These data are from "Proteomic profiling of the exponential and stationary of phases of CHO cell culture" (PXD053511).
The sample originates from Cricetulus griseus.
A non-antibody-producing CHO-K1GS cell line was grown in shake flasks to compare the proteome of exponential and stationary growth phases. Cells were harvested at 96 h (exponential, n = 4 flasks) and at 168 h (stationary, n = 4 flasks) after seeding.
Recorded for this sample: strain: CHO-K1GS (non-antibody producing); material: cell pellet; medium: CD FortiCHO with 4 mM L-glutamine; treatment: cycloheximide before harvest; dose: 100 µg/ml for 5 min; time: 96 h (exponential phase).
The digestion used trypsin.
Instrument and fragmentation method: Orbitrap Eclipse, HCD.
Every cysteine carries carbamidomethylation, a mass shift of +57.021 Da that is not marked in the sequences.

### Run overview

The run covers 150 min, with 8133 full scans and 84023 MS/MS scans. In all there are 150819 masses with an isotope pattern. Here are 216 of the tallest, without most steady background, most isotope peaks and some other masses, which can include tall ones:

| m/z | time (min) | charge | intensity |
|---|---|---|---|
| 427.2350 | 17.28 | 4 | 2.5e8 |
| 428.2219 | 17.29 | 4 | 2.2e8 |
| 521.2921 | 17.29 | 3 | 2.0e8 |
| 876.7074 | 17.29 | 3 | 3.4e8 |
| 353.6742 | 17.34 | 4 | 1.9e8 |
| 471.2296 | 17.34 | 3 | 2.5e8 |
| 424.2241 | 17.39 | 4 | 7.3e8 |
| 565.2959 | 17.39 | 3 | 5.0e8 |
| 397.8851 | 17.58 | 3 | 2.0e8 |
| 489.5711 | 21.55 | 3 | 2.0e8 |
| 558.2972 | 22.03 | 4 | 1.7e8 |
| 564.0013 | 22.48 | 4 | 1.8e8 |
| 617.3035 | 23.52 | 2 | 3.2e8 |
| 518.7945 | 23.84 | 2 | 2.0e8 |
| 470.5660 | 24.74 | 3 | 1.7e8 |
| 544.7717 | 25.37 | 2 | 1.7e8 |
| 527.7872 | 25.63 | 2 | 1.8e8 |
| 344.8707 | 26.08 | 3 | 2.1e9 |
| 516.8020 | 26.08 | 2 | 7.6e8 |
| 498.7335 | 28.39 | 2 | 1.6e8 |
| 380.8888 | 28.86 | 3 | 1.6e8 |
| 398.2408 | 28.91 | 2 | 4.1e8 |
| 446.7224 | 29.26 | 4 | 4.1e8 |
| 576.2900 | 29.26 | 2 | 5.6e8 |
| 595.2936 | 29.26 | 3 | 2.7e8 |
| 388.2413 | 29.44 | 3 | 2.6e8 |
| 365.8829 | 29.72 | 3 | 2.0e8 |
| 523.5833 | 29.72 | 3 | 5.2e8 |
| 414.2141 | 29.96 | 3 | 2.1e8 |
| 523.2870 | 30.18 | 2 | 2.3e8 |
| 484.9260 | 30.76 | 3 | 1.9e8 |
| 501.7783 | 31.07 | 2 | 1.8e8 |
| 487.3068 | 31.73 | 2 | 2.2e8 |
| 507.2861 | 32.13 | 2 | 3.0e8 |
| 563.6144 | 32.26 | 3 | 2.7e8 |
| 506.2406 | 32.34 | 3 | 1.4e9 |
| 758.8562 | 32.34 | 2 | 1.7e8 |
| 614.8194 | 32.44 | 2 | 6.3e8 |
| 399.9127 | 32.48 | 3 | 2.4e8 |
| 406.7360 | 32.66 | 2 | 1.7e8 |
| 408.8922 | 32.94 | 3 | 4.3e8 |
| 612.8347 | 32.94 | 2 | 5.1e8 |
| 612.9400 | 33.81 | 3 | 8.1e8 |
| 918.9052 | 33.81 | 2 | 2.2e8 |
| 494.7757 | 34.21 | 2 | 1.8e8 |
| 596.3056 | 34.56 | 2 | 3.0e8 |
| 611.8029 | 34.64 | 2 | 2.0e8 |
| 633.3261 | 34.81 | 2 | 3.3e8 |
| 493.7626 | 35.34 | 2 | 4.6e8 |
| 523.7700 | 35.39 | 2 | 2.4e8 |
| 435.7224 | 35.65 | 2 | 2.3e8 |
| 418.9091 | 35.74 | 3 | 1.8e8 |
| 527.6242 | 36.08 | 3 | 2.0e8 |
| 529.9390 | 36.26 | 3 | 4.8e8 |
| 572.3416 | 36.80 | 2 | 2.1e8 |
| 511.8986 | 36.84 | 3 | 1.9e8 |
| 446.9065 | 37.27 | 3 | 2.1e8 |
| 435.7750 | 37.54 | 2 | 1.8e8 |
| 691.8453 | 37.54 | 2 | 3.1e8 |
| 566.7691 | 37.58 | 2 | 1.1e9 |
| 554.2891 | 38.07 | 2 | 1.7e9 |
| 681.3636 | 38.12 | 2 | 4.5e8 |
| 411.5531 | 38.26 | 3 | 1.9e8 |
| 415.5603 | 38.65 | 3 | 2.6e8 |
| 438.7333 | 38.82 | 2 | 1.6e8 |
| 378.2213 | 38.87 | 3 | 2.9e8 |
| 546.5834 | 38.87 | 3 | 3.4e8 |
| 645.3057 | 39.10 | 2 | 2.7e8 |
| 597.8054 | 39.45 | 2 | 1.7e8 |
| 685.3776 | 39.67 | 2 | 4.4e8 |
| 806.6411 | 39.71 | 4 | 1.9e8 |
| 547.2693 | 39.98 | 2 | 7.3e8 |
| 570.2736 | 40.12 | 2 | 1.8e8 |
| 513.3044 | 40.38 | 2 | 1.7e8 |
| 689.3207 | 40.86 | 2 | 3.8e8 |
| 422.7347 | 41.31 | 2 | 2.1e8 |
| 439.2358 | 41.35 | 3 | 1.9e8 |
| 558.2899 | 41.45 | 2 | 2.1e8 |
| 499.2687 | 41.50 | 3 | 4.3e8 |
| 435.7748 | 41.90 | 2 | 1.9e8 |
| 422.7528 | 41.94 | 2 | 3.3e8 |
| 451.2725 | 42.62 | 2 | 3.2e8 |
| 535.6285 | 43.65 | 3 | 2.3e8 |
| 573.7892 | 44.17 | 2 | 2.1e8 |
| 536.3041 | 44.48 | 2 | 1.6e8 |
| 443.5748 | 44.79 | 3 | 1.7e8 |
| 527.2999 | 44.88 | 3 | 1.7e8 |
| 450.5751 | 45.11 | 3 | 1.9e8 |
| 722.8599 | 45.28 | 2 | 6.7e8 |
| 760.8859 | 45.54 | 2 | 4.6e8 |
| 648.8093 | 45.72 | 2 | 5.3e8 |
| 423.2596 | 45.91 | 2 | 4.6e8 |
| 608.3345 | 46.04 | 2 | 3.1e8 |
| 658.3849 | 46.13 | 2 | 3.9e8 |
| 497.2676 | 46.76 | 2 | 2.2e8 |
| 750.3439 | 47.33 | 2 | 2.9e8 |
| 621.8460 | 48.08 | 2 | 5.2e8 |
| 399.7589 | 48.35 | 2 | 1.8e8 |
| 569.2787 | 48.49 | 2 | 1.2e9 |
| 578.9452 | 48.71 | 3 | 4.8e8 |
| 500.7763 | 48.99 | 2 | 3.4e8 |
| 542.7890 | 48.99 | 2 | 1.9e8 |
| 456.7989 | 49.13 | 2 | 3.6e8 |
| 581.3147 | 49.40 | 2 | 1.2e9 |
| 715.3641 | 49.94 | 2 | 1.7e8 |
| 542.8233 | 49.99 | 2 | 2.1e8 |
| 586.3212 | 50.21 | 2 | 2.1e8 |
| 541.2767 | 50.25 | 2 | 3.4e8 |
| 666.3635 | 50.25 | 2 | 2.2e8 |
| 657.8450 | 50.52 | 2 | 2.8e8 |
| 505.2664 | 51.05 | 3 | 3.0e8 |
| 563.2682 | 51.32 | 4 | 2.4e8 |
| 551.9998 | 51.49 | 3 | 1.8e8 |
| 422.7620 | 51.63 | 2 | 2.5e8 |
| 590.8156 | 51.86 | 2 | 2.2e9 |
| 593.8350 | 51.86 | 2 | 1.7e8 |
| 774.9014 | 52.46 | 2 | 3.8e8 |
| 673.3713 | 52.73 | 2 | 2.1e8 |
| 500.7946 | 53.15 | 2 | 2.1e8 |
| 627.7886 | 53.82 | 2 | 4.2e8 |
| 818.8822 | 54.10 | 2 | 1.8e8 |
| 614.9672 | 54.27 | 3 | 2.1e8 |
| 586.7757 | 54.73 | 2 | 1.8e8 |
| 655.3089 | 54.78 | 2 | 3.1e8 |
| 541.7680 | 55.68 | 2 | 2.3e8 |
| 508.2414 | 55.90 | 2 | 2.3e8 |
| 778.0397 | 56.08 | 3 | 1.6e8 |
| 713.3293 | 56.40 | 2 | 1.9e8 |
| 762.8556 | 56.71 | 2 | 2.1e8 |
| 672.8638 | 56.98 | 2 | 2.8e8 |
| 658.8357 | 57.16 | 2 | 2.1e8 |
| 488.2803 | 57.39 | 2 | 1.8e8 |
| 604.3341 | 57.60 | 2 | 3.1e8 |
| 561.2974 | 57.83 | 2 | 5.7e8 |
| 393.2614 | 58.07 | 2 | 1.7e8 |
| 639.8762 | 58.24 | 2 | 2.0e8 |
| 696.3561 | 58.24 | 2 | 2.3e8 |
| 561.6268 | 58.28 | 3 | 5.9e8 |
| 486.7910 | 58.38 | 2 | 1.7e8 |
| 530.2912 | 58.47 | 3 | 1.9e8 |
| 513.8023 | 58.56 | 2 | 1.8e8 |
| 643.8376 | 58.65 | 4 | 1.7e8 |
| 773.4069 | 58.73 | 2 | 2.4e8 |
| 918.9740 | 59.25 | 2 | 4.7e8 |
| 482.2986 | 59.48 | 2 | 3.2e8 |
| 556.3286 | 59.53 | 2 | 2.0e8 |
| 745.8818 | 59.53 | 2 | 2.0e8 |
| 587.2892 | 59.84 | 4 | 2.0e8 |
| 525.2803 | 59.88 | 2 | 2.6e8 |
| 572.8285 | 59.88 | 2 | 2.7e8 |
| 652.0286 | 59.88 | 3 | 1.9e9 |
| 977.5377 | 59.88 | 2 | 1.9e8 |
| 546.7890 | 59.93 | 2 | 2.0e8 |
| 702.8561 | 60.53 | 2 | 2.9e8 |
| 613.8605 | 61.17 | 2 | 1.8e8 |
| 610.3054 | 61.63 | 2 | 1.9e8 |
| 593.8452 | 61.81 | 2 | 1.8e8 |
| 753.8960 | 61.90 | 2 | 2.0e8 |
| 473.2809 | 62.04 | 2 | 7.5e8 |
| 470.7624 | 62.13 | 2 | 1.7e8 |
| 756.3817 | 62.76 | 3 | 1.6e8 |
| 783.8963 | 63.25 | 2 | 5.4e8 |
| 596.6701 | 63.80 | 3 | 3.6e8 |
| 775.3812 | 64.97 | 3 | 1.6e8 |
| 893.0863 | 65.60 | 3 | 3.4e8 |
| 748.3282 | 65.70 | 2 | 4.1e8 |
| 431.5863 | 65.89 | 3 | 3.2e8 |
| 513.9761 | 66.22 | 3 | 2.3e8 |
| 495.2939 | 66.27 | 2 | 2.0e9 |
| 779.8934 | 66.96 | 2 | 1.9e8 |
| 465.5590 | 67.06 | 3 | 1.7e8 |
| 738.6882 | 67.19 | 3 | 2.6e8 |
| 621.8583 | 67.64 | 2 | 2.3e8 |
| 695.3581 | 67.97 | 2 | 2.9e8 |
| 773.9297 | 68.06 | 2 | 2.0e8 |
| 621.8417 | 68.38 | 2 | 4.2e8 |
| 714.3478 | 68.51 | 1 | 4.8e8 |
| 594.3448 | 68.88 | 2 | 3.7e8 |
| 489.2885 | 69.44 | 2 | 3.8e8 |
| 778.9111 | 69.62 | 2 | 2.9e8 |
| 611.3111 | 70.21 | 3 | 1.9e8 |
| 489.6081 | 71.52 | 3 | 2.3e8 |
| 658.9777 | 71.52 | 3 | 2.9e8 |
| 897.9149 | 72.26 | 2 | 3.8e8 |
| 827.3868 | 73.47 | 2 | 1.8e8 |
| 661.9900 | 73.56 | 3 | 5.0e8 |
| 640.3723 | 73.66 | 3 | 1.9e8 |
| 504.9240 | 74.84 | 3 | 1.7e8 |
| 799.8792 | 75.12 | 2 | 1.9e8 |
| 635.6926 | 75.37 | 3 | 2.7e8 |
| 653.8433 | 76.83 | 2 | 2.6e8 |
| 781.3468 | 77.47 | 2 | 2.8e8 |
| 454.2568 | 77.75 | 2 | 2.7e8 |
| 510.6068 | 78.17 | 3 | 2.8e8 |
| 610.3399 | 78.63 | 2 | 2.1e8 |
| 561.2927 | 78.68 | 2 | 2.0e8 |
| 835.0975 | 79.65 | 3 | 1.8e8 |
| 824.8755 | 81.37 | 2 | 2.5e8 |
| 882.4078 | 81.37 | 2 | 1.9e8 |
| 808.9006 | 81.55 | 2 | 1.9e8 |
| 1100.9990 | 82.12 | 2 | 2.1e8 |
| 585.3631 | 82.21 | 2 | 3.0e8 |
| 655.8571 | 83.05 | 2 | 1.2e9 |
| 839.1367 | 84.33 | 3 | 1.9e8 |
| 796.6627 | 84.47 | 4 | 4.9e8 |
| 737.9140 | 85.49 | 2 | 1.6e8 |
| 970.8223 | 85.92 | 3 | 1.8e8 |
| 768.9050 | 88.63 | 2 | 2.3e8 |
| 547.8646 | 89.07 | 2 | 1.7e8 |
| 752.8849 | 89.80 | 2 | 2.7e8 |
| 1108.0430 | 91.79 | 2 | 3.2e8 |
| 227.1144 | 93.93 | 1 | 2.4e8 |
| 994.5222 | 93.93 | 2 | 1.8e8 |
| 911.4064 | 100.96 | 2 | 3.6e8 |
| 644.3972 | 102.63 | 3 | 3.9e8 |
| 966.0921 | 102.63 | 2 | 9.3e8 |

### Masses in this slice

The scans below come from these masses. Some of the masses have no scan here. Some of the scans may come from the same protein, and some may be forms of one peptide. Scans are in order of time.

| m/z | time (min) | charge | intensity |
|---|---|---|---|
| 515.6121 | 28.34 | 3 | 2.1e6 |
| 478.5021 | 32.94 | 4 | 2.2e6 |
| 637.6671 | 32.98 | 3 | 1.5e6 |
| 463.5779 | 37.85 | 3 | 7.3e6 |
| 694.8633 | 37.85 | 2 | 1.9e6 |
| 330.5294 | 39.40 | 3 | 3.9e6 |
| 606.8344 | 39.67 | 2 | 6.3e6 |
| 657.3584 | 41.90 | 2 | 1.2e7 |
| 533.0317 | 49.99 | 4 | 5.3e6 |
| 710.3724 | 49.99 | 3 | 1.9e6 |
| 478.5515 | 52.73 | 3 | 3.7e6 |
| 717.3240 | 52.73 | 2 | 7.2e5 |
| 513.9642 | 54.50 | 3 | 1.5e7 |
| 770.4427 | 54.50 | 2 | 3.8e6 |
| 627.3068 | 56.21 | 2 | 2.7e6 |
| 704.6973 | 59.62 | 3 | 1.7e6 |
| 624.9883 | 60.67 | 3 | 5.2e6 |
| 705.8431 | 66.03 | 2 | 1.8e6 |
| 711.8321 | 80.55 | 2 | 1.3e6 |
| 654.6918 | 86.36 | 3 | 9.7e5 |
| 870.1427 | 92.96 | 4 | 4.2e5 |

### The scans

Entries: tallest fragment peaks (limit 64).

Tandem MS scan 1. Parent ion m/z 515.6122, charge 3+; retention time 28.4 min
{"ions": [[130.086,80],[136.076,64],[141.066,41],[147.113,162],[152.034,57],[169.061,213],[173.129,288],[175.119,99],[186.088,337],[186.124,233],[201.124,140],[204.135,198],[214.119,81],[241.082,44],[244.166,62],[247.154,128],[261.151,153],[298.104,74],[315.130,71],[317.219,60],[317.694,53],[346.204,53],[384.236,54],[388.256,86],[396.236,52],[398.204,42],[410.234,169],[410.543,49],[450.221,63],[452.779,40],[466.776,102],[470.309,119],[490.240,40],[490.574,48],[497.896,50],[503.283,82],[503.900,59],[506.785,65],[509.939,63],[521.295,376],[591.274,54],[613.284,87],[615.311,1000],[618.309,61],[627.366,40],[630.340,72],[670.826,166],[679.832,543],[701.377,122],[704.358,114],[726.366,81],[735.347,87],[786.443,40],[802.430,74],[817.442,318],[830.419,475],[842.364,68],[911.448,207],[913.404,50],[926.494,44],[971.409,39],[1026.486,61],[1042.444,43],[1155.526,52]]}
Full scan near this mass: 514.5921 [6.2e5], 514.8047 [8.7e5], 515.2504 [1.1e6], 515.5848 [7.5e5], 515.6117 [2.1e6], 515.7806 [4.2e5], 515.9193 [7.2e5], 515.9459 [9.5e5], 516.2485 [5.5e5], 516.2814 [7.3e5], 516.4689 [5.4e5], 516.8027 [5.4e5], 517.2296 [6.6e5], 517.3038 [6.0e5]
Annotation: y1 +K at 147.113 | y4 +STD at 450.221 | y5 +Y at 613.284 | y6 +L at 726.366 | y8 +GQ at 911.448 | b3 +RQV at 384.236 | b4 +H at 521.295 | b4++ at 261.151 | b5++ +I at 317.694 | b6++ +G at 346.204 | b7++ +Q at 410.234 | b8++ +L at 466.776 | y1-NH3 at 130.086 | b4-H2O at 503.283 | b7-NH3 at 802.430 | p-NH3+++ at 509.939 | imm. Y at 136.076
Candidates:
* RQVHIGQLYSTDK	99%
Source protein: Complex 1 LYR protein containing protein (Lyrm4, A0A061I9L9)
Probably mixed in: GQEPSRGDVDDALGK, 3+, precursor 515.25. Ions: b2 at 186.088 | y2 at 204.135 | b3 at 315.130 | y3 at 317.219 | y4 at 388.256 | y6 at 618.309

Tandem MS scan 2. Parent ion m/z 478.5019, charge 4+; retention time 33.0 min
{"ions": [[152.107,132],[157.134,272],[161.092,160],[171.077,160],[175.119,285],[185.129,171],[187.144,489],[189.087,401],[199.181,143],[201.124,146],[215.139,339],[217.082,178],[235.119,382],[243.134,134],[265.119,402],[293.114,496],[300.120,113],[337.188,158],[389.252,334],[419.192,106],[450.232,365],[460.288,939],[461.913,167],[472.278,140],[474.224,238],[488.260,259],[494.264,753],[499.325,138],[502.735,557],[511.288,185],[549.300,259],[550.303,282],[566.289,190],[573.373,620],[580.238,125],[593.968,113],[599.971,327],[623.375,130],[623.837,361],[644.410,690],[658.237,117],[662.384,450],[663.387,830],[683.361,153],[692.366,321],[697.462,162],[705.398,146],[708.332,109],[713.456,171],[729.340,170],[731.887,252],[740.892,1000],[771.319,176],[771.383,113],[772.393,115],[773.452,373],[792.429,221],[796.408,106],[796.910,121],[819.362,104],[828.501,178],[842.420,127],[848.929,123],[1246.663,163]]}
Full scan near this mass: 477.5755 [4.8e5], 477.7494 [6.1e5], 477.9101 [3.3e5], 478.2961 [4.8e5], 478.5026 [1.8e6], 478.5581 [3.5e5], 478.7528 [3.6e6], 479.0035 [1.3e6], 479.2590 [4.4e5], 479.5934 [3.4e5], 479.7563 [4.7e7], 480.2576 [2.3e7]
Annotation: y1 +R at 175.119 | y3 +TI at 389.252 | y4 +A at 460.288 | y5 +L at 573.373 | y6 +A at 644.410 | y7 +E at 773.452 | y11 at 1246.663 | y11++ at 623.837 | y12++ +H at 692.366 | y12+++ at 461.913 | y13++ +P at 740.892 | y13+++ at 494.264 | y15++ +SE at 848.929 | y15+++ at 566.289 | y16+++ +T at 599.971 | y16++++ at 450.232 | b2 +LT at 215.139 | y12-H2O++ at 683.361 | y13-H2O++ at 731.887 | y14-H2O++ at 796.408 | a2 at 187.144 | internal-AL-CO at 157.134 | internal-TS-CO at 161.092 | internal-TS-H2O at 171.077 | internal-AL at 185.129 | internal-TS at 189.087 | internal-SE at 217.082 | internal-PH at 235.119 | internal-PHTED at 580.238 | internal-PHTEDK at 708.332 | y14-H2O++ 13C at 796.910
Candidates:
* LTSEPHTEDKEALATIR	99%
Source protein: Ataxin-10 (Atxn10, A0A9J7F631)

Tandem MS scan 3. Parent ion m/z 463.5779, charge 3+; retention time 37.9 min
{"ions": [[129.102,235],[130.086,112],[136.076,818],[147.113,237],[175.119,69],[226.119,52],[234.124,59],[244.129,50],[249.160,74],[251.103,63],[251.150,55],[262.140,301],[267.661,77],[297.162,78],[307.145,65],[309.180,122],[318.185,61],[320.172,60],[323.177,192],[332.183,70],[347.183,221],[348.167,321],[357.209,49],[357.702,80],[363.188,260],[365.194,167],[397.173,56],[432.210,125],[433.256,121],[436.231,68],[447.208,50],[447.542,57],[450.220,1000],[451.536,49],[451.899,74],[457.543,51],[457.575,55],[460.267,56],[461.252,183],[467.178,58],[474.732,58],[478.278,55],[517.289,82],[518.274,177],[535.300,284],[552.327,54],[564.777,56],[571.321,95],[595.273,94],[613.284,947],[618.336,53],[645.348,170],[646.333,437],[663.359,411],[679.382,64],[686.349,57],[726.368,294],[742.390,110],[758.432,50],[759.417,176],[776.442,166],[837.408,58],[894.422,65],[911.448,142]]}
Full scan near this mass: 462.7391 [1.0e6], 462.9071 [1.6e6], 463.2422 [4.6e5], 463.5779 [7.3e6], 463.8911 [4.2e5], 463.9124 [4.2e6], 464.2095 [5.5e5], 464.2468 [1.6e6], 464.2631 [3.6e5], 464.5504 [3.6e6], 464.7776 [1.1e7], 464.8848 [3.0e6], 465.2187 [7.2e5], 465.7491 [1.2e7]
Relative to scan 1, the neutral mass is about 156.10 Da lighter. The peaks in common include that scan's y1, y4, y5, y6 and y8. Shifted by that mass, divided by the ion's charge: that scan's b4 to 365.194 (b3 here), b7++ to 332.183 (b6++ here).
Annotation: y1 +K at 147.113 | y2 +D at 262.140 | y3 +T at 363.188 | y4 +S at 450.220 | y5 +Y at 613.284 | y5++ at 307.145 | y6 +L at 726.368 | y8 +GQ at 911.448 | b3 +QVH at 365.194 | b4 +I at 478.278 | b5 +G at 535.300 | b6 +Q at 663.359 | b6++ at 332.183 | b7 +L at 776.442 | y1-H2O at 129.102 | y1-NH3 at 130.086 | y2-H2O at 244.129 | y4-H2O at 432.210 | y5-H2O at 595.273 | y7-NH3 at 837.408 | y8-NH3 at 894.422 | b3-H2O at 347.183 | b3-NH3 at 348.167 | b4-H2O at 460.267 | b4-NH3 at 461.252 | b5-H2O at 517.289 | b5-NH3 at 518.274 | b6-H2O at 645.348 | b6-NH3 at 646.333 | b6-H2O++ at 323.177 | b7-H2O at 758.432 | b7-NH3 at 759.417 | p-H2O+++ at 457.575 | internal-YS at 251.103 | internal-HI at 251.150 | internal-HIGQ at 436.231 | internal-YSTD at 467.178 | imm. Y at 136.076
Candidates:
* QVHIGQLYSTDK	99%
Source protein: Complex 1 LYR protein containing protein (Lyrm4, A0A061I9L9)

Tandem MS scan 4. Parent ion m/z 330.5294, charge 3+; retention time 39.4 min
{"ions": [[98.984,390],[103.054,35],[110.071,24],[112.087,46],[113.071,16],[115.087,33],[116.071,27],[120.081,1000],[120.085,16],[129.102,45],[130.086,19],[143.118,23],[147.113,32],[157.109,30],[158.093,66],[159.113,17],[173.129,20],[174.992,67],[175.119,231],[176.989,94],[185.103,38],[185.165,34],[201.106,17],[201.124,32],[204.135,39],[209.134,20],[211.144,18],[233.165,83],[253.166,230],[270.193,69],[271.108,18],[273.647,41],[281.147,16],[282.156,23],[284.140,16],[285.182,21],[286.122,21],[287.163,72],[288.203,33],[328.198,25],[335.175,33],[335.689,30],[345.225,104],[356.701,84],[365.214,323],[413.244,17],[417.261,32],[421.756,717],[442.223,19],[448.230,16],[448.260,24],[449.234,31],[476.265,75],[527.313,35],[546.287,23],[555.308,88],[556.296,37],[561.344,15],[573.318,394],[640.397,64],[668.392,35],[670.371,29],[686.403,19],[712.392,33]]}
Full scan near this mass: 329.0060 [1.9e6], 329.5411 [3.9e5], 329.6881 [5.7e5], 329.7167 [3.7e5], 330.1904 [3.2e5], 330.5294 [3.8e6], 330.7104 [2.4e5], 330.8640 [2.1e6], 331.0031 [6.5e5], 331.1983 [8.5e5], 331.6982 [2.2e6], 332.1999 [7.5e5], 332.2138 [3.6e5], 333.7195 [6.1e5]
Annotation: y1 +R at 175.119 | y2 +L at 288.203 | y3 +G at 345.225 | y4 +M at 476.265 | y5 +P at 573.318 | y5++ at 287.163 | y6++ +R at 365.214 | y7++ +I at 421.756 | b3 +FIR at 417.261 | b3++ at 209.134 | y1-H2O at 157.109 | y1-NH3 at 158.093 | y2-H2O at 270.193 | y3-NH3 at 328.198 | y5-NH3 at 556.296 | y6-NH3 at 712.392 | y6-NH3++ at 356.701 | y7-NH3++ at 413.244 | a2 at 233.165 | internal-PMG at 286.122 | internal-RPMG at 442.223 | imm. R-NH3 at 112.087 | imm. F at 120.081
Candidates:
* FIRPMGLR	99%
Source protein: Ribosome biogenesis protein NSA2 homolog (Nsa2, A0A3L7I5Q8)

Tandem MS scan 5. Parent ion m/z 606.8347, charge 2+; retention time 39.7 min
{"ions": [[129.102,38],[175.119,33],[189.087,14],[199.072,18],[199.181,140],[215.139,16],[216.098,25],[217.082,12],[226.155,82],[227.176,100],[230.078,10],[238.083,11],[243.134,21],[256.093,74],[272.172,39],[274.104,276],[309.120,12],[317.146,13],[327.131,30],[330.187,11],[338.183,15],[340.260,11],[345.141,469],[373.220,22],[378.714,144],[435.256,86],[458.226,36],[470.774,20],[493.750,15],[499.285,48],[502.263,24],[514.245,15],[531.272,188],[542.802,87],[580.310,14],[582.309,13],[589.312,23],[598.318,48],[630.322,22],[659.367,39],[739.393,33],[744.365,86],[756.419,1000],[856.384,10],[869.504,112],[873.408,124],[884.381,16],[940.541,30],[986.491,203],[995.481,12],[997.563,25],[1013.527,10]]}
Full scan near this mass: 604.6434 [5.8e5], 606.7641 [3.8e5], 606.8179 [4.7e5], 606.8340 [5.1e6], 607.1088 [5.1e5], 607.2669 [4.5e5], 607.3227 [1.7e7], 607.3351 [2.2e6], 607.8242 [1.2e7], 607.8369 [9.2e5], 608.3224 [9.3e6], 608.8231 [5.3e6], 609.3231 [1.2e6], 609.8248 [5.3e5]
Annotation: y1 +R at 175.119 | y2 +P at 272.172 | y3 +T at 373.220 | y4 +E at 502.263 | y5 +Q at 630.322 | y6 +N at 744.365 | y7 +E at 873.408 | y8 +I at 986.491 | y8++ at 493.750 | b2 +LI at 227.176 | b3 +I at 340.260 | y7-NH3 at 856.384 | a2 at 199.181 | p-NH3++ at 598.318
Candidates:
* LIIENQETPR	99%
Source protein: Complex 1 LYR protein containing protein (Lyrm4, A0A061I9L9)

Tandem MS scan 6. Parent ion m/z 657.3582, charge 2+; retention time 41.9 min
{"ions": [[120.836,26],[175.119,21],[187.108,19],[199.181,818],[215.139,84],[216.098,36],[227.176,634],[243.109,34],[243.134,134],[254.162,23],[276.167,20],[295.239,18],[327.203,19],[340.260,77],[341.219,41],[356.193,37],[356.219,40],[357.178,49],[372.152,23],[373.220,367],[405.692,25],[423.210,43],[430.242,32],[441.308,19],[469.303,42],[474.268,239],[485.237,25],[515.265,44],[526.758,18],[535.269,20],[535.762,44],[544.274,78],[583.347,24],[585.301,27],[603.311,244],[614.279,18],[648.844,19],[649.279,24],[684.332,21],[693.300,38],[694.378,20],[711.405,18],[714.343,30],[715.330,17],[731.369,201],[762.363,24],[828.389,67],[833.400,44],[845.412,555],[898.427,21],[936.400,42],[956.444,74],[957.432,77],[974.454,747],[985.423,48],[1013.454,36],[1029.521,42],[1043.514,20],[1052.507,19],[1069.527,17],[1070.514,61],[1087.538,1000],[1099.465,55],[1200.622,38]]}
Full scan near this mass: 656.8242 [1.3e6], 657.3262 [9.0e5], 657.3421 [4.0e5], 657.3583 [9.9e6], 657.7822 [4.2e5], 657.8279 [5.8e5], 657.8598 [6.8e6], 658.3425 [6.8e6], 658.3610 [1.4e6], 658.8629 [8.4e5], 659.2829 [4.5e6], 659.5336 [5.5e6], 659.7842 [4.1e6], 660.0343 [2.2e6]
Against scan 5, the neutral mass is about 101.05 Da heavier. The peaks in common include that scan's b2 and b3. Moved by the same mass: that scan's y1 to 276.167 (y2 here), y2 to 373.220 (y3 here), y3 to 474.268 (y4 here), y4 to 603.311 (y5 here), y5 to 731.369 (y6 here).
Annotation: y2 +RT at 276.167 | y3 +P at 373.220 | y4 +T at 474.268 | y5 +E at 603.311 | y6 +Q at 731.369 | y7 +N at 845.412 | y7++ at 423.210 | y8 +E at 974.454 | y9 +I at 1087.538 | y9++ at 544.274 | y10 +I at 1200.622 | b2 +LI at 227.176 | b3 +I at 340.260 | b4 +E at 469.303 | b5 +N at 583.347 | b6 +Q at 711.405 | y3-NH3 at 356.193 | y5-H2O at 585.301 | y6-NH3 at 714.343 | y7-NH3 at 828.389 | y8-H2O at 956.444 | y8-NH3 at 957.432 | y9-H2O at 1069.527 | y9-NH3 at 1070.514 | y9-H2O++ at 535.269 | y9-NH3++ at 535.762 | b6-NH3 at 694.378 | a2 at 199.181 | a4 at 441.308 | p-NH3++ at 648.844 | internal-IE-CO at 215.139 | internal-NQ at 243.109 | internal-IE at 243.134 | internal-PR at 254.162 | internal-IIE at 356.219 | internal-IEN at 357.178 | internal-ENQ at 372.152 | internal-IENQ at 485.237
Candidates:
* LIIENQETPRT	99%
Source protein: Complex 1 LYR protein containing protein (Lyrm4, A0A061I9L9)
Probably mixed in: VGEPVALSEEER, 2+, precursor 657.83. Ions: y1 at 175.119 | y5 at 649.279 | y6 at 762.363 | y7 at 833.400 | y9 at 1029.521

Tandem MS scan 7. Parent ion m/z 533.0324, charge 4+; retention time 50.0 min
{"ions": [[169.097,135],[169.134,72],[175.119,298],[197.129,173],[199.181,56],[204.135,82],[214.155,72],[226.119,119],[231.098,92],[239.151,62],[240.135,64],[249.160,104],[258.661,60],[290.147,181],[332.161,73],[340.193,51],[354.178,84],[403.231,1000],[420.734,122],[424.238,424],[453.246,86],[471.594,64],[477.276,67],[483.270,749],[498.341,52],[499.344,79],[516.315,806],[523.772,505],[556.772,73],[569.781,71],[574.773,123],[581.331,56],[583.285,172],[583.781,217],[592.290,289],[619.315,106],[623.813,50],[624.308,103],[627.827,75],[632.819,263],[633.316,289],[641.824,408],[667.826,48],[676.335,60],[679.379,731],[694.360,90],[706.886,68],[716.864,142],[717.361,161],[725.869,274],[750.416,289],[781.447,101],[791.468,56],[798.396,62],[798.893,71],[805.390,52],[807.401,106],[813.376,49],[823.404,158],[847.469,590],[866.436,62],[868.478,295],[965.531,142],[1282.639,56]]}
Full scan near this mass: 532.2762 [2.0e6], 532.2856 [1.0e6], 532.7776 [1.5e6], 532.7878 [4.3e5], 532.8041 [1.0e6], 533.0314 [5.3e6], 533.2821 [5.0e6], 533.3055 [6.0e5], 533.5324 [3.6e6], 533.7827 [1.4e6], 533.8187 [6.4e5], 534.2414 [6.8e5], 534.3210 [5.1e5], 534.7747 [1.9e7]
Annotation: y1 +R at 175.119 | y2 +D at 290.147 | y3 +L at 403.231 | y4 +L at 516.315 | y4++ at 258.661 | y5 +Y at 679.379 | y5++ at 340.193 | y6 +A at 750.416 | y7 +P at 847.469 | y7++ at 424.238 | b10++ at 556.772 | b11++ +A at 592.290 | b12 +V at 1282.639 | b12++ at 641.824 | b14++ +PA at 725.869 | b15++ +Y at 807.401 | b2-H2O at 239.151 | b2-NH3 at 240.135 | b3-NH3 at 354.178 | b7-NH3 at 813.376 | b11-H2O++ at 583.285 | b11-NH3++ at 583.781 | b12-H2O++ at 632.819 | b12-NH3++ at 633.316 | b14-H2O++ at 716.864 | b14-NH3++ at 717.361 | b15-H2O++ at 798.396 | b15-NH3++ at 798.893 | internal-PA at 169.097 | internal-PQ at 226.119 | internal-PAY at 332.161 | internal-PQGAV at 453.246
Candidates:
* QKNDDKTPQGAVPAYLLDR	99%
Source protein: Ribosome biogenesis protein NSA2 homolog (Nsa2, A0A3L7I5Q8)
Probably mixed in: VPSSLAYSLK, 2+, precursor 532.80. Ions: b2 at 197.129 | y5 at 581.331 | y7 at 781.447 | y8 at 868.478 | y9 at 965.531

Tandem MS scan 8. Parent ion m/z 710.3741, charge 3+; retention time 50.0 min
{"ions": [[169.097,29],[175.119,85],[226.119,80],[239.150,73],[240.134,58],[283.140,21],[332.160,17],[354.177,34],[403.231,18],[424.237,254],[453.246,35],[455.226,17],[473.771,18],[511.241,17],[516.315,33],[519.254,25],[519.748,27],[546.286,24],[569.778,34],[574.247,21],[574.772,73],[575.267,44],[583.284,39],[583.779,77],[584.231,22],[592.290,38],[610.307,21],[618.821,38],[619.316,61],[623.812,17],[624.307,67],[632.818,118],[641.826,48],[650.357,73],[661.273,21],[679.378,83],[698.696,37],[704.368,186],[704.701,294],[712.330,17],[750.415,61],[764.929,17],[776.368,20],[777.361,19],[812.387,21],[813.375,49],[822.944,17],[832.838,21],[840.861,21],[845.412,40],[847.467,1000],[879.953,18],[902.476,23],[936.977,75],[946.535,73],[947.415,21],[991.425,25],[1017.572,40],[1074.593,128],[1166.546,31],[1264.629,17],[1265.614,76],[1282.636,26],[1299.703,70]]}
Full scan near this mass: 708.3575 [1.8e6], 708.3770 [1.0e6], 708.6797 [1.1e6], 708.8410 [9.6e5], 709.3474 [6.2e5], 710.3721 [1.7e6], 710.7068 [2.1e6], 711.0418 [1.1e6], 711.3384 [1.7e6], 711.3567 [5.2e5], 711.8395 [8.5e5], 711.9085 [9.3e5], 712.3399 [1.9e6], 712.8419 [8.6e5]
The same neutral mass as scan 7, in a different charge state and at about the same time. Shared peaks include scan 7's b12++, y1, y3, y4, y5, y6, y7 and y7++.
Annotation: y1 +R at 175.119 | y3 +LD at 403.231 | y4 +L at 516.315 | y5 +Y at 679.378 | y6 +A at 750.415 | y7 +P at 847.467 | y7++ at 424.237 | y8 +V at 946.535 | y8++ at 473.771 | y9 +A at 1017.572 | y10 +G at 1074.593 | y12 +PQ at 1299.703 | y12++ at 650.357 | y14++ +KT at 764.929 | y16++ +DD at 879.953 | y17++ +N at 936.977 | b11++ at 592.290 | b12 +V at 1282.636 | b12++ at 641.826 | b2-H2O at 239.150 | b2-NH3 at 240.134 | b3-NH3 at 354.177 | b5-NH3 at 584.231 | b6-NH3 at 712.330 | b7-H2O at 812.387 | b7-NH3 at 813.375 | b8-H2O++ at 455.226 | b9-H2O++ at 519.254 | b9-NH3++ at 519.748 | b11-NH3 at 1166.546 | b11-H2O++ at 583.284 | b11-NH3++ at 583.779 | b12-H2O at 1264.629 | b12-NH3 at 1265.614 | b12-H2O++ at 632.818 | p-H2O+++ at 704.368 | p-NH3+++ at 704.701 | internal-PA at 169.097 | internal-PQ at 226.119 | internal-PQG at 283.140 | internal-PAY at 332.160 | internal-PQGAV at 453.246
Candidates:
* QKNDDKTPQGAVPAYLLDR	99%
Source protein: Ribosome biogenesis protein NSA2 homolog (Nsa2, A0A3L7I5Q8)

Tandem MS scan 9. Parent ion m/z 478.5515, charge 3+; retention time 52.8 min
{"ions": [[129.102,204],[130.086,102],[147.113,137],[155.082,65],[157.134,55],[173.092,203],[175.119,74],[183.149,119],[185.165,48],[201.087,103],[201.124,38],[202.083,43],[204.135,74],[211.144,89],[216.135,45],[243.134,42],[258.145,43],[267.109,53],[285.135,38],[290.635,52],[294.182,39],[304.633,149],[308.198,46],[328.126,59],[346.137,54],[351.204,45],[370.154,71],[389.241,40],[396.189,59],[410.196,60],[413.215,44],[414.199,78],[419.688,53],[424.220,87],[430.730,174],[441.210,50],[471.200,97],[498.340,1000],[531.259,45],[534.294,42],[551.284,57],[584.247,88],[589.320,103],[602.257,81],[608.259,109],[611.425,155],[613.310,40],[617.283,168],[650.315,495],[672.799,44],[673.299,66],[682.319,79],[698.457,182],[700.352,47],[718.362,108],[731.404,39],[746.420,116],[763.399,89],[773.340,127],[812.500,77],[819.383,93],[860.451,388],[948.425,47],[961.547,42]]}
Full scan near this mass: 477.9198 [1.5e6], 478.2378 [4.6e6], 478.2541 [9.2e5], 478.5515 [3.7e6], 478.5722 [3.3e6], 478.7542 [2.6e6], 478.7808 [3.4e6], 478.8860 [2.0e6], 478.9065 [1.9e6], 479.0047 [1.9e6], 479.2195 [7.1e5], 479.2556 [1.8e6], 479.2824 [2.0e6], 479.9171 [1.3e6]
Annotation: y1 +K at 147.113 | y2 +F at 294.182 | y3 +G at 351.204 | y5 +AE at 551.284 | y6 +M at 682.319 | y7 +H at 819.383 | y7++ at 410.196 | y8 +E at 948.425 | y9++ +I at 531.259 | y11++ +GD at 617.283 | b2 +AE at 201.087 | y1-H2O at 129.102 | y1-NH3 at 130.086 | y12-H2O++ at 672.799 | a2 at 173.092 | y12-H2O++ 13C at 673.299
Candidates:
* AEGDIEHMAEGFK	99%
Source protein: Ataxin-10 (Atxn10, A0A9J7F631)
Probably mixed in: GSNSLPLLR, 2+, precursor 478.78. Ions: y1 at 175.119 | b4 at 346.137 | y4 at 498.340 | y5 at 611.425 | y6 at 698.457 | y7 at 812.500

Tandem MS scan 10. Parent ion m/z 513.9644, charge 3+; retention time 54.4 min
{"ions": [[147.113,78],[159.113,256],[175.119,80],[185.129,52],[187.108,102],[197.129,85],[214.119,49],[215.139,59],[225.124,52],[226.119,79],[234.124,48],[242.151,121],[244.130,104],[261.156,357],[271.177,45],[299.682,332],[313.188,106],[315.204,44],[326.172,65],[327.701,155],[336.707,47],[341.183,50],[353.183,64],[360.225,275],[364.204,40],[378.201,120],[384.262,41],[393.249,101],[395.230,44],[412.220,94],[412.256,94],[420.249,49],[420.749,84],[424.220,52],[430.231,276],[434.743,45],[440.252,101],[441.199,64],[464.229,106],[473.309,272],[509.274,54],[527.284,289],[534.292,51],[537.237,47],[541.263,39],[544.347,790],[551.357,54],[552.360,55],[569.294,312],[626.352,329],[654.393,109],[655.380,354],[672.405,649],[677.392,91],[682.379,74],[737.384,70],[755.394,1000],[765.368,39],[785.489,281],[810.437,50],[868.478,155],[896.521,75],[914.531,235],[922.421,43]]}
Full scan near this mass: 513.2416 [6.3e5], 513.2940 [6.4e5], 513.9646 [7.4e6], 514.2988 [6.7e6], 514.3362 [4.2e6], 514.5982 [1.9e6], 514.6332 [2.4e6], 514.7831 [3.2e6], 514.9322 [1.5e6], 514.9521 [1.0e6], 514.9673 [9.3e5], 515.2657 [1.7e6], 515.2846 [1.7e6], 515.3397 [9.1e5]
Annotation: y1 +K at 147.113 | y2 +N at 261.156 | y3 +V at 360.225 | y4 +L at 473.309 | y5 +A at 544.347 | y6 +Q at 672.405 | y6++ at 336.707 | y7 +I at 785.489 | y7++ at 393.249 | y8 +E at 914.531 | y12++ at 677.392 | b2 +SV at 187.108 | b3 +K at 315.204 | b4 +D at 430.231 | b5 +P at 527.284 | b6 +V at 626.352 | b7 +E at 755.394 | b7++ at 378.201 | b8 +I at 868.478 | b8++ at 434.743 | b10++ +QA at 534.292 | y2-NH3 at 244.130 | y6-NH3 at 655.380 | y8-H2O at 896.521 | b4-H2O at 412.220 | b5-H2O at 509.274 | b7-H2O at 737.384 | a2 at 159.113 | internal-AL at 185.129 | internal-PV at 197.129 | internal-VN at 214.119 | internal-IQ at 242.151 | internal-IQA at 313.188 | internal-PVE at 326.172 | internal-KDP at 341.183 | internal-QALV at 412.256 | internal-VKDP at 440.252 | internal-DPVE at 441.199
Candidates:
* SVKDPVEIQALVNK	99%
Source protein: Complex 1 LYR protein containing protein (Lyrm4, A0A061I9L9)

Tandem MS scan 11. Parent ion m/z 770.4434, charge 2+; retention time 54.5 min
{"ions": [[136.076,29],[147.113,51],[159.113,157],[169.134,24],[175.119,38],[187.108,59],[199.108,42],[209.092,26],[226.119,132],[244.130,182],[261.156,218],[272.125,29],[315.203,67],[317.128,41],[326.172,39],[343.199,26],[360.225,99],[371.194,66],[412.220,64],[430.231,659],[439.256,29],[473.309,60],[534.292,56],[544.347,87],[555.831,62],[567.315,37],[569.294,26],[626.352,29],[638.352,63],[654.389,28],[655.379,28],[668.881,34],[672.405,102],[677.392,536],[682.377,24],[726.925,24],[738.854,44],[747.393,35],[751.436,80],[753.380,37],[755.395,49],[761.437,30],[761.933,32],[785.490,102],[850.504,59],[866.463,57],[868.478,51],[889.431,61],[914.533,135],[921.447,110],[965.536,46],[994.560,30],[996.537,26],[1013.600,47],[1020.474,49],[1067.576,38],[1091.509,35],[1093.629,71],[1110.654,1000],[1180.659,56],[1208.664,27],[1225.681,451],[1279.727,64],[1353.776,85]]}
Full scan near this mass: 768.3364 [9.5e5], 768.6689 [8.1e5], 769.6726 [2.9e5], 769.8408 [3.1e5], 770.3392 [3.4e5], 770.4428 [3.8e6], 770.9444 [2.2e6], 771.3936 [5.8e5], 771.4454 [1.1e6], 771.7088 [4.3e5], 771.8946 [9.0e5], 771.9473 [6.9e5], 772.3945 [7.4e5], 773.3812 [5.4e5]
Same neutral mass as scan 10, in a different charge state and at about the same time. Recurring here: scan 10's y2, y3, y4, y5, y6, y7, y8 and y12++.
Annotation: y1 +K at 147.113 | y2 +N at 261.156 | y3 +V at 360.225 | y4 +L at 473.309 | y5 +A at 544.347 | y6 +Q at 672.405 | y7 +I at 785.490 | y8 +E at 914.533 | y9 +V at 1013.600 | y10 +P at 1110.654 | y10++ at 555.831 | y11 +D at 1225.681 | y12 +K at 1353.776 | y12++ at 677.392 | y13++ +V at 726.925 | b2 +SV at 187.108 | b3 +K at 315.203 | b4 +D at 430.231 | b6 +PV at 626.352 | b7 +E at 755.395 | b8 +I at 868.478 | b9 +Q at 996.537 | b10 +A at 1067.576 | b10++ at 534.292 | b11 +L at 1180.659 | b12 +V at 1279.727 | y2-NH3 at 244.130 | y3-NH3 at 343.199 | y6-NH3 at 655.379 | y10-NH3 at 1093.629 | y11-NH3 at 1208.664 | y12-NH3++ at 668.881 | b4-H2O at 412.220 | a2 at 159.113 | p-H2O++ at 761.437 | p-NH3++ at 761.933 | internal-PVE at 326.172 | internal-EIQ at 371.194 | internal-PVEI at 439.256 | internal-PVEIQ at 567.315 | internal-PVEIQA at 638.352
Candidates:
* SVKDPVEIQALVNK	99%
Source protein: Complex 1 LYR protein containing protein (Lyrm4, A0A061I9L9)

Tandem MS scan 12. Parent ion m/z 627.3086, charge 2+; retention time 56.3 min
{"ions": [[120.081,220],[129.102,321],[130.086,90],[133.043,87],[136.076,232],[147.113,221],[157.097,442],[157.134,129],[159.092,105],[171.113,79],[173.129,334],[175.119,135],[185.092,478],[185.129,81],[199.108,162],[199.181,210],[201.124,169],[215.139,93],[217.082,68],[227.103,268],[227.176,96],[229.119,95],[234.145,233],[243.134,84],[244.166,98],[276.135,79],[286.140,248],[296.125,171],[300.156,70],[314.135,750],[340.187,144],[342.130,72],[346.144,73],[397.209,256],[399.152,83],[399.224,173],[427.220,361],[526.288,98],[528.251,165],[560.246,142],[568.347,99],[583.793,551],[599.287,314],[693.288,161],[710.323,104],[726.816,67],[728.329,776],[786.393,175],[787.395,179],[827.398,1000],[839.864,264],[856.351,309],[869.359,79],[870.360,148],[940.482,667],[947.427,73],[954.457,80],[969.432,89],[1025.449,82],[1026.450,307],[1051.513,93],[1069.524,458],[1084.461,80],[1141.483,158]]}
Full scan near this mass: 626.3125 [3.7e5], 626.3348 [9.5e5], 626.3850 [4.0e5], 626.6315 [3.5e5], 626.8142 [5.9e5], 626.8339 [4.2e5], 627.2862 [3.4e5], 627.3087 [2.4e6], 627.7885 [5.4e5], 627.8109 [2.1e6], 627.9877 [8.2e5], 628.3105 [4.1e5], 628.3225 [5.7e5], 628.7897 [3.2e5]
Annotation: y1 +K at 147.113 | y2 +S at 234.145 | y3 +Y at 397.209 | y4 +M at 528.251 | y5 +A at 599.287 | y6 +E at 728.329 | y7 +V at 827.398 | y8 +L at 940.482 | y9 +E at 1069.524 | y10++ +P at 583.793 | b2 +SP at 185.092 | b3 +E at 314.135 | b4 +L at 427.220 | b5 +V at 526.288 | y1-H2O at 129.102 | y1-NH3 at 130.086 | y6-H2O at 710.323 | y9-H2O at 1051.513 | b3-H2O at 296.125 | a2 at 157.097 | a3 at 286.140 | a4 at 399.224 | internal-PE-CO at 199.108 | internal-VE-CO at 201.124 | internal-EL-CO at 215.139 | internal-PE at 227.103 | internal-VE at 229.119 | internal-EL at 243.134 | internal-VEA at 300.156 | internal-PEL at 340.187 | imm. Y at 136.076
Candidates:
* SPELVEAMYSK	99%
Source protein: Ataxin-10 (Atxn10, A0A9J7F631)

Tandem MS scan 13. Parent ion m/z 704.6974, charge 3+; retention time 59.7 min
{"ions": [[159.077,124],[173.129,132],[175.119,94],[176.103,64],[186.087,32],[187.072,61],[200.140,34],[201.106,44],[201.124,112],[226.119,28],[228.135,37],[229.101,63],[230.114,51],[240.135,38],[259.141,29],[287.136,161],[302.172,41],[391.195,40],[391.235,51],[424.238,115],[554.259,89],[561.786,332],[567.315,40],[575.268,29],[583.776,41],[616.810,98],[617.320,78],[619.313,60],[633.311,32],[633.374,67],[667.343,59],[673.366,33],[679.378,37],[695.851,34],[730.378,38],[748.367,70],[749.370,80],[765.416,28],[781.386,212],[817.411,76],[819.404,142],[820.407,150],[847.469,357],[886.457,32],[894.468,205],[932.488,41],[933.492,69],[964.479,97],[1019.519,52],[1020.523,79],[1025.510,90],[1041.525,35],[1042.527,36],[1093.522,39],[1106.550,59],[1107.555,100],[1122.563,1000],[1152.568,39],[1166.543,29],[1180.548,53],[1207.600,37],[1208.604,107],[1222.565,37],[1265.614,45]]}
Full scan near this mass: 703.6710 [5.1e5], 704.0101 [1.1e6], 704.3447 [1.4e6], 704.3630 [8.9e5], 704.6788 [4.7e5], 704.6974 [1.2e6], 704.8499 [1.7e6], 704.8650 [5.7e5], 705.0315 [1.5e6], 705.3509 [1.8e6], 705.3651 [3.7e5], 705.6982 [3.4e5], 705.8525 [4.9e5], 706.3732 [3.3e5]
Compared with scan 8, this peptide measures about 17.03 Da lighter. The peaks in common include that scan's y1, y5, y7 and y7++. Shifted by that mass, divided by the ion's charge: that scan's b11++ to 583.776, b12 to 1265.614, b12++ to 633.311.
Annotation: y1 +R at 175.119 | y5 at 679.378 | y7 +PA at 847.469 | y7++ at 424.238 | b2 +(pyro)-QK at 240.135 | b11 at 1166.543 | b11++ at 583.776 | b12 +V at 1265.614 | b12++ at 633.311 | b11-NH3++ at 575.268
Candidates:
* (pyro)-QKNDDKTPQGAVPAYLLDR	90%
Source protein: Ribosome biogenesis protein NSA2 homolog (Nsa2, A0A3L7I5Q8)
Probably mixed in: TGQPMINLYTDR, 2+, precursor 704.85. Ions: b2 at 159.077 | b3 at 287.136 | y3 at 391.195 | y4 at 554.259 | y5 at 667.343 | y6 at 781.386 | y7 at 894.468 | y8 at 1025.510 | y9 at 1122.563

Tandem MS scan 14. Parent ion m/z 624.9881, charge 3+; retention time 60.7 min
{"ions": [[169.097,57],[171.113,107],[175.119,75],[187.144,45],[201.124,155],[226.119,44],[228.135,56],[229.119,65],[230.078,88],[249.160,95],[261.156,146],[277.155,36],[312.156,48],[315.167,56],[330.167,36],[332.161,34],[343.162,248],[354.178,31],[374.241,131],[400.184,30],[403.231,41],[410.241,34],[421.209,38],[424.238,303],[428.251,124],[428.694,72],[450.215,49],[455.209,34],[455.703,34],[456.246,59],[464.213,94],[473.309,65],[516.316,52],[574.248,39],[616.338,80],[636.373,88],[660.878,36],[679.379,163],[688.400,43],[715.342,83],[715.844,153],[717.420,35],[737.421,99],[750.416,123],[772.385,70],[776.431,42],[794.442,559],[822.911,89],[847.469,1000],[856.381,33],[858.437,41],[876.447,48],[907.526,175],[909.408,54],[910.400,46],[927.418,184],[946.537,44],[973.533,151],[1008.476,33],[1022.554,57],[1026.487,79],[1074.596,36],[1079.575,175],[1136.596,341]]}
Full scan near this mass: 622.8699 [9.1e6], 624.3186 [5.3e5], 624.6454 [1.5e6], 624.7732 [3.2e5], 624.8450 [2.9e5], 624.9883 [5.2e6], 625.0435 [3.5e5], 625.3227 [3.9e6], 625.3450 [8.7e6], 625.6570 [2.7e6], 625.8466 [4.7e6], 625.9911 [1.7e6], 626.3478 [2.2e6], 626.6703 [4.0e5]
Compared with scan 8, the neutral mass is about 256.16 Da lighter. Recurring here: that scan's y3, y4, y5, y6, y7, y7++, y8 and y10. Shifted by that mass, divided by the ion's charge: scan 8's b11++ to 464.213 (b9++ here), b12 to 1026.487 (b10 here).
Annotation: y1 +R at 175.119 | y3 +LD at 403.231 | y4 +L at 516.316 | y5 +Y at 679.379 | y6 +A at 750.416 | y7 +P at 847.469 | y7++ at 424.238 | y8 +V at 946.537 | y10 +GA at 1074.596 | b2 +ND at 230.078 | b5 +DKT at 574.248 | b7++ +PQ at 400.184 | b8 +G at 856.381 | b8++ at 428.694 | b9 +A at 927.418 | b9++ at 464.213 | b10 +V at 1026.487 | b9-H2O at 909.408 | b9-NH3 at 910.400 | b9-H2O++ at 455.209 | b9-NH3++ at 455.703 | b10-H2O at 1008.476 | internal-GAV at 228.135 | internal-PAY at 332.161 | internal-PQGA at 354.178
Candidates:
* NDDKTPQGAVPAYLLDR	99%
Source protein: Ribosome biogenesis protein NSA2 homolog (Nsa2, A0A3L7I5Q8)

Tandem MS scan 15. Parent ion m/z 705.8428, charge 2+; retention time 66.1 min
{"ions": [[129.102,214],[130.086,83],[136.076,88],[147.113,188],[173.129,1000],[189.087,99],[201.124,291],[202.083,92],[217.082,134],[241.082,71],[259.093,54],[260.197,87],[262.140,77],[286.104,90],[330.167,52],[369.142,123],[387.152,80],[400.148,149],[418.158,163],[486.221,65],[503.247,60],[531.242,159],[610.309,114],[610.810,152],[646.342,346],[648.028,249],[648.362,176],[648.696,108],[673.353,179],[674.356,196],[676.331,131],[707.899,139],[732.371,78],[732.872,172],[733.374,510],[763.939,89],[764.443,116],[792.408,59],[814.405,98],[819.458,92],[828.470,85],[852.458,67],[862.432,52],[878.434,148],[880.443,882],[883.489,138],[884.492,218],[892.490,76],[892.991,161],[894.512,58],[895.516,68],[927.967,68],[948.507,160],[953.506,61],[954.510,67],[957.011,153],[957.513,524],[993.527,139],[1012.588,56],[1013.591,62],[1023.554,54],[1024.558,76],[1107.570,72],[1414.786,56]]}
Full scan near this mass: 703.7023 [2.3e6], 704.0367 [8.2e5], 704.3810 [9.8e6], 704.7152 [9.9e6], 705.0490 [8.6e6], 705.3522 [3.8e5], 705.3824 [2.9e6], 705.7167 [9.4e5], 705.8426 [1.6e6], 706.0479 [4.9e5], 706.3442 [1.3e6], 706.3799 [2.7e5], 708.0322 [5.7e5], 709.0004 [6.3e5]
Annotation: y1 +K at 147.113 | y2 +L at 260.197 | y6 at 646.342 | y7 +S at 733.374 | y8 +F at 880.443 | y9 +I at 993.527 | y10 +N at 1107.570 | b2 +DT at 217.082 | b4 +SN at 418.158 | b5 +I at 531.242 | y1-H2O at 129.102 | y1-NH3 at 130.086 | y8-H2O at 862.432 | b3-H2O at 286.104 | b4-H2O at 400.148 | a2 at 189.087 | a5 at 503.247 | internal-SPSD at 387.152
Candidates:
* DTSNIFSPSDSLK	99%
Source protein: Ataxin-10 (Atxn10, A0A9J7F631)

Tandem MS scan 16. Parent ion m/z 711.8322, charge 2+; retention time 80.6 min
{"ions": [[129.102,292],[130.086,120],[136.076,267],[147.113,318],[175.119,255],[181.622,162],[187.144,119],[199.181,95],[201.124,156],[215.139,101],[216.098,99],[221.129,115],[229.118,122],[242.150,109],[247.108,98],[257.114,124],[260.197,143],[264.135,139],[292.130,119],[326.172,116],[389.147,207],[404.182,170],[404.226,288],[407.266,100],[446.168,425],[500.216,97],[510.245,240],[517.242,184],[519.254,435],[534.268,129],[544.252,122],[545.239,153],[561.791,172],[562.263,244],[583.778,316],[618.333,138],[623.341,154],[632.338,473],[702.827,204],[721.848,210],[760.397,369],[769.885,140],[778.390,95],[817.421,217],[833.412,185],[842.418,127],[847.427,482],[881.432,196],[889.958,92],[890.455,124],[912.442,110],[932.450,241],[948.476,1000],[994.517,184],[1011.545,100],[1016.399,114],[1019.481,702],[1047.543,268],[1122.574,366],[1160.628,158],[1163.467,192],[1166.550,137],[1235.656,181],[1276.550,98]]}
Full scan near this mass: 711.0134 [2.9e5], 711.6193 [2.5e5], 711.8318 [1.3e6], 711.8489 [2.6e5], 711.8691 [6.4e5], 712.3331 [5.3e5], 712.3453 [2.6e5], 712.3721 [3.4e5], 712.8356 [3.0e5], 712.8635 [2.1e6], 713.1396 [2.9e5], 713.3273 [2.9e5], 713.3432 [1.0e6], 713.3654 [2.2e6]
Annotation: nothing assigned
Candidates: not identified

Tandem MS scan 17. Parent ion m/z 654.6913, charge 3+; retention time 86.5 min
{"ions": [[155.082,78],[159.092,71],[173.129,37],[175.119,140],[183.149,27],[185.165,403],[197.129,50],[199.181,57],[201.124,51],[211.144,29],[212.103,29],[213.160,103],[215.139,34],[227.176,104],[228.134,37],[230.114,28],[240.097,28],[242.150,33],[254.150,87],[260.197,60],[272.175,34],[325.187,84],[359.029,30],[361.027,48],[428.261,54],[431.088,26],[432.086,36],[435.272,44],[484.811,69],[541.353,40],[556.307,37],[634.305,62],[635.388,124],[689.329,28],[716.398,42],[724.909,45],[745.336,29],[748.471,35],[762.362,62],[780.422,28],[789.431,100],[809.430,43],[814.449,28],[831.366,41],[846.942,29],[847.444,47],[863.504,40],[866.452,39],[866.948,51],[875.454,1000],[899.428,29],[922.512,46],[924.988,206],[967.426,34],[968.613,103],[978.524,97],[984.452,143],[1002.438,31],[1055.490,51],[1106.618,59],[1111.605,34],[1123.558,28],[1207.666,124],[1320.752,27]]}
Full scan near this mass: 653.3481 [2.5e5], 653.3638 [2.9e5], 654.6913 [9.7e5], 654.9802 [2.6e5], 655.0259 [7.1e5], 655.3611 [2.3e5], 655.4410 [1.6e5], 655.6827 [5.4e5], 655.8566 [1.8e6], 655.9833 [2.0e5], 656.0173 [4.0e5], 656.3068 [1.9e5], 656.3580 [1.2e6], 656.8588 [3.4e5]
Annotation: y1 +R at 175.119 | y3 +FL at 435.272 | y5 +SI at 635.388 | y6 +I at 748.471 | y7 +D at 863.504 | y8 +D at 978.524 | y9 +K at 1106.618 | y10 +T at 1207.666 | y11 +L at 1320.752 | y12++ +Q at 724.909 | y13++ +E at 789.431 | y14++ +D at 846.942 | y15++ +G at 875.454 | y16++ +V at 924.988 | b2 +LV at 213.160 | y12-NH3++ at 716.398 | y13-H2O++ at 780.422 | y15-H2O++ at 866.452 | y15-NH3++ at 866.948 | a2 at 185.165 | internal-IS-CO at 173.129 | internal-LT-H2O at 197.129 | internal-IS at 201.124 | internal-LT at 215.139 | internal-QL at 242.150 | y14++ 13C at 847.444
Candidates:
* LVGDEQLTKDDISIFLR	99%
Source protein: Ataxin-10 (Atxn10, A0A9J7F631)

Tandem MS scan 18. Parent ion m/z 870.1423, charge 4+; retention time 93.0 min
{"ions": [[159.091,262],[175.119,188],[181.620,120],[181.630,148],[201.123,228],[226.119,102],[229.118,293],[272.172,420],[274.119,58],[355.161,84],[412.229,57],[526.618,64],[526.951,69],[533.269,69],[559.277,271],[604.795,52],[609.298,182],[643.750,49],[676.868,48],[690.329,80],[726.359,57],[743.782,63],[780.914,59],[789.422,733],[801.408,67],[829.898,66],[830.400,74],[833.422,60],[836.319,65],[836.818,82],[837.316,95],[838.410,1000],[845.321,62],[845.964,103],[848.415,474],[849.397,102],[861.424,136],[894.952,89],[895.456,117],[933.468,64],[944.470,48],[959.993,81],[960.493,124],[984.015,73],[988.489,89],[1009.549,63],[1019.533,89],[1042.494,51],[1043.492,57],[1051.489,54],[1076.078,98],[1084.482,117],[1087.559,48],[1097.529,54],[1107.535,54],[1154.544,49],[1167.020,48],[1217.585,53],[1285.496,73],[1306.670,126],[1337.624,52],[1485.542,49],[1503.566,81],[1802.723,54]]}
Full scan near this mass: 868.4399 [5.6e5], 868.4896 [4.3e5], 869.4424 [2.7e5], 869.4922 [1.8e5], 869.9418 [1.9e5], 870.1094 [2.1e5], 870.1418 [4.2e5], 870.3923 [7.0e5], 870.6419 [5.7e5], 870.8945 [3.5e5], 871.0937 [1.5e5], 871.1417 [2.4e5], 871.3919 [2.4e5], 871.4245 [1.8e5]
Annotation: nothing assigned
Candidates: unknown

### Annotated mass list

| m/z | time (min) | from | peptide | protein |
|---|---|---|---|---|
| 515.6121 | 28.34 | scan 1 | RQVHIGQLYSTDK | Lyrm4 |
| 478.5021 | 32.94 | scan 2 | LTSEPHTEDKEALATIR | Atxn10 |
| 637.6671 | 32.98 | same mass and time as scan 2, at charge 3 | LTSEPHTEDKEALATIR | Atxn10 |
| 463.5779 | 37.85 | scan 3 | QVHIGQLYSTDK | Lyrm4 |
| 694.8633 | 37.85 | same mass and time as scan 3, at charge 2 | QVHIGQLYSTDK | Lyrm4 |
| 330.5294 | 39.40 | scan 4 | FIRPMGLR | Nsa2 |
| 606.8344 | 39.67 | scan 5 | LIIENQETPR | Lyrm4 |
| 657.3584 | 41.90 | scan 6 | LIIENQETPRT | Lyrm4 |
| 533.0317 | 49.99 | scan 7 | QKNDDKTPQGAVPAYLLDR | Nsa2 |
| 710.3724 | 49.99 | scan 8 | QKNDDKTPQGAVPAYLLDR | Nsa2 |
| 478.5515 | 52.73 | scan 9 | AEGDIEHMAEGFK | Atxn10 |
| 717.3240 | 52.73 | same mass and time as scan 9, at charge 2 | AEGDIEHMAEGFK | Atxn10 |
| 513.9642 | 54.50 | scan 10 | SVKDPVEIQALVNK | Lyrm4 |
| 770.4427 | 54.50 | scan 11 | SVKDPVEIQALVNK | Lyrm4 |
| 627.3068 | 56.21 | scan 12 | SPELVEAMYSK | Atxn10 |
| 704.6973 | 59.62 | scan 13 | (pyro)-QKNDDKTPQGAVPAYLLDR | Nsa2 |
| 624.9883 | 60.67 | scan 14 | NDDKTPQGAVPAYLLDR | Nsa2 |
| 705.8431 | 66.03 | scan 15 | DTSNIFSPSDSLK | Atxn10 |
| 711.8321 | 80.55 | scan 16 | no label | - |
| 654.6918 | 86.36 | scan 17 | LVGDEQLTKDDISIFLR | Atxn10 |
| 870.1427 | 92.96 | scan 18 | no label | - |

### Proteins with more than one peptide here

- Scans 1, 3, 5, 6, 10 and 11: 5 peptides of Complex 1 LYR protein containing protein (Lyrm4, A0A061I9L9). These scans cover residues 45-58 and 68-91 of its 91 residues.
- Scans 2, 9, 12, 15 and 17: 5 peptides of Ataxin-10 (Atxn10, A0A9J7F631). These scans cover residues 227-237, 254-270, 289-305 and 346-371 of its 523 residues.
- Scans 4, 7, 8, 13 and 14: 3 peptides of Ribosome biogenesis protein NSA2 homolog (Nsa2, A0A3L7I5Q8). These scans cover residues 75-93 and 170-177 of its 260 residues.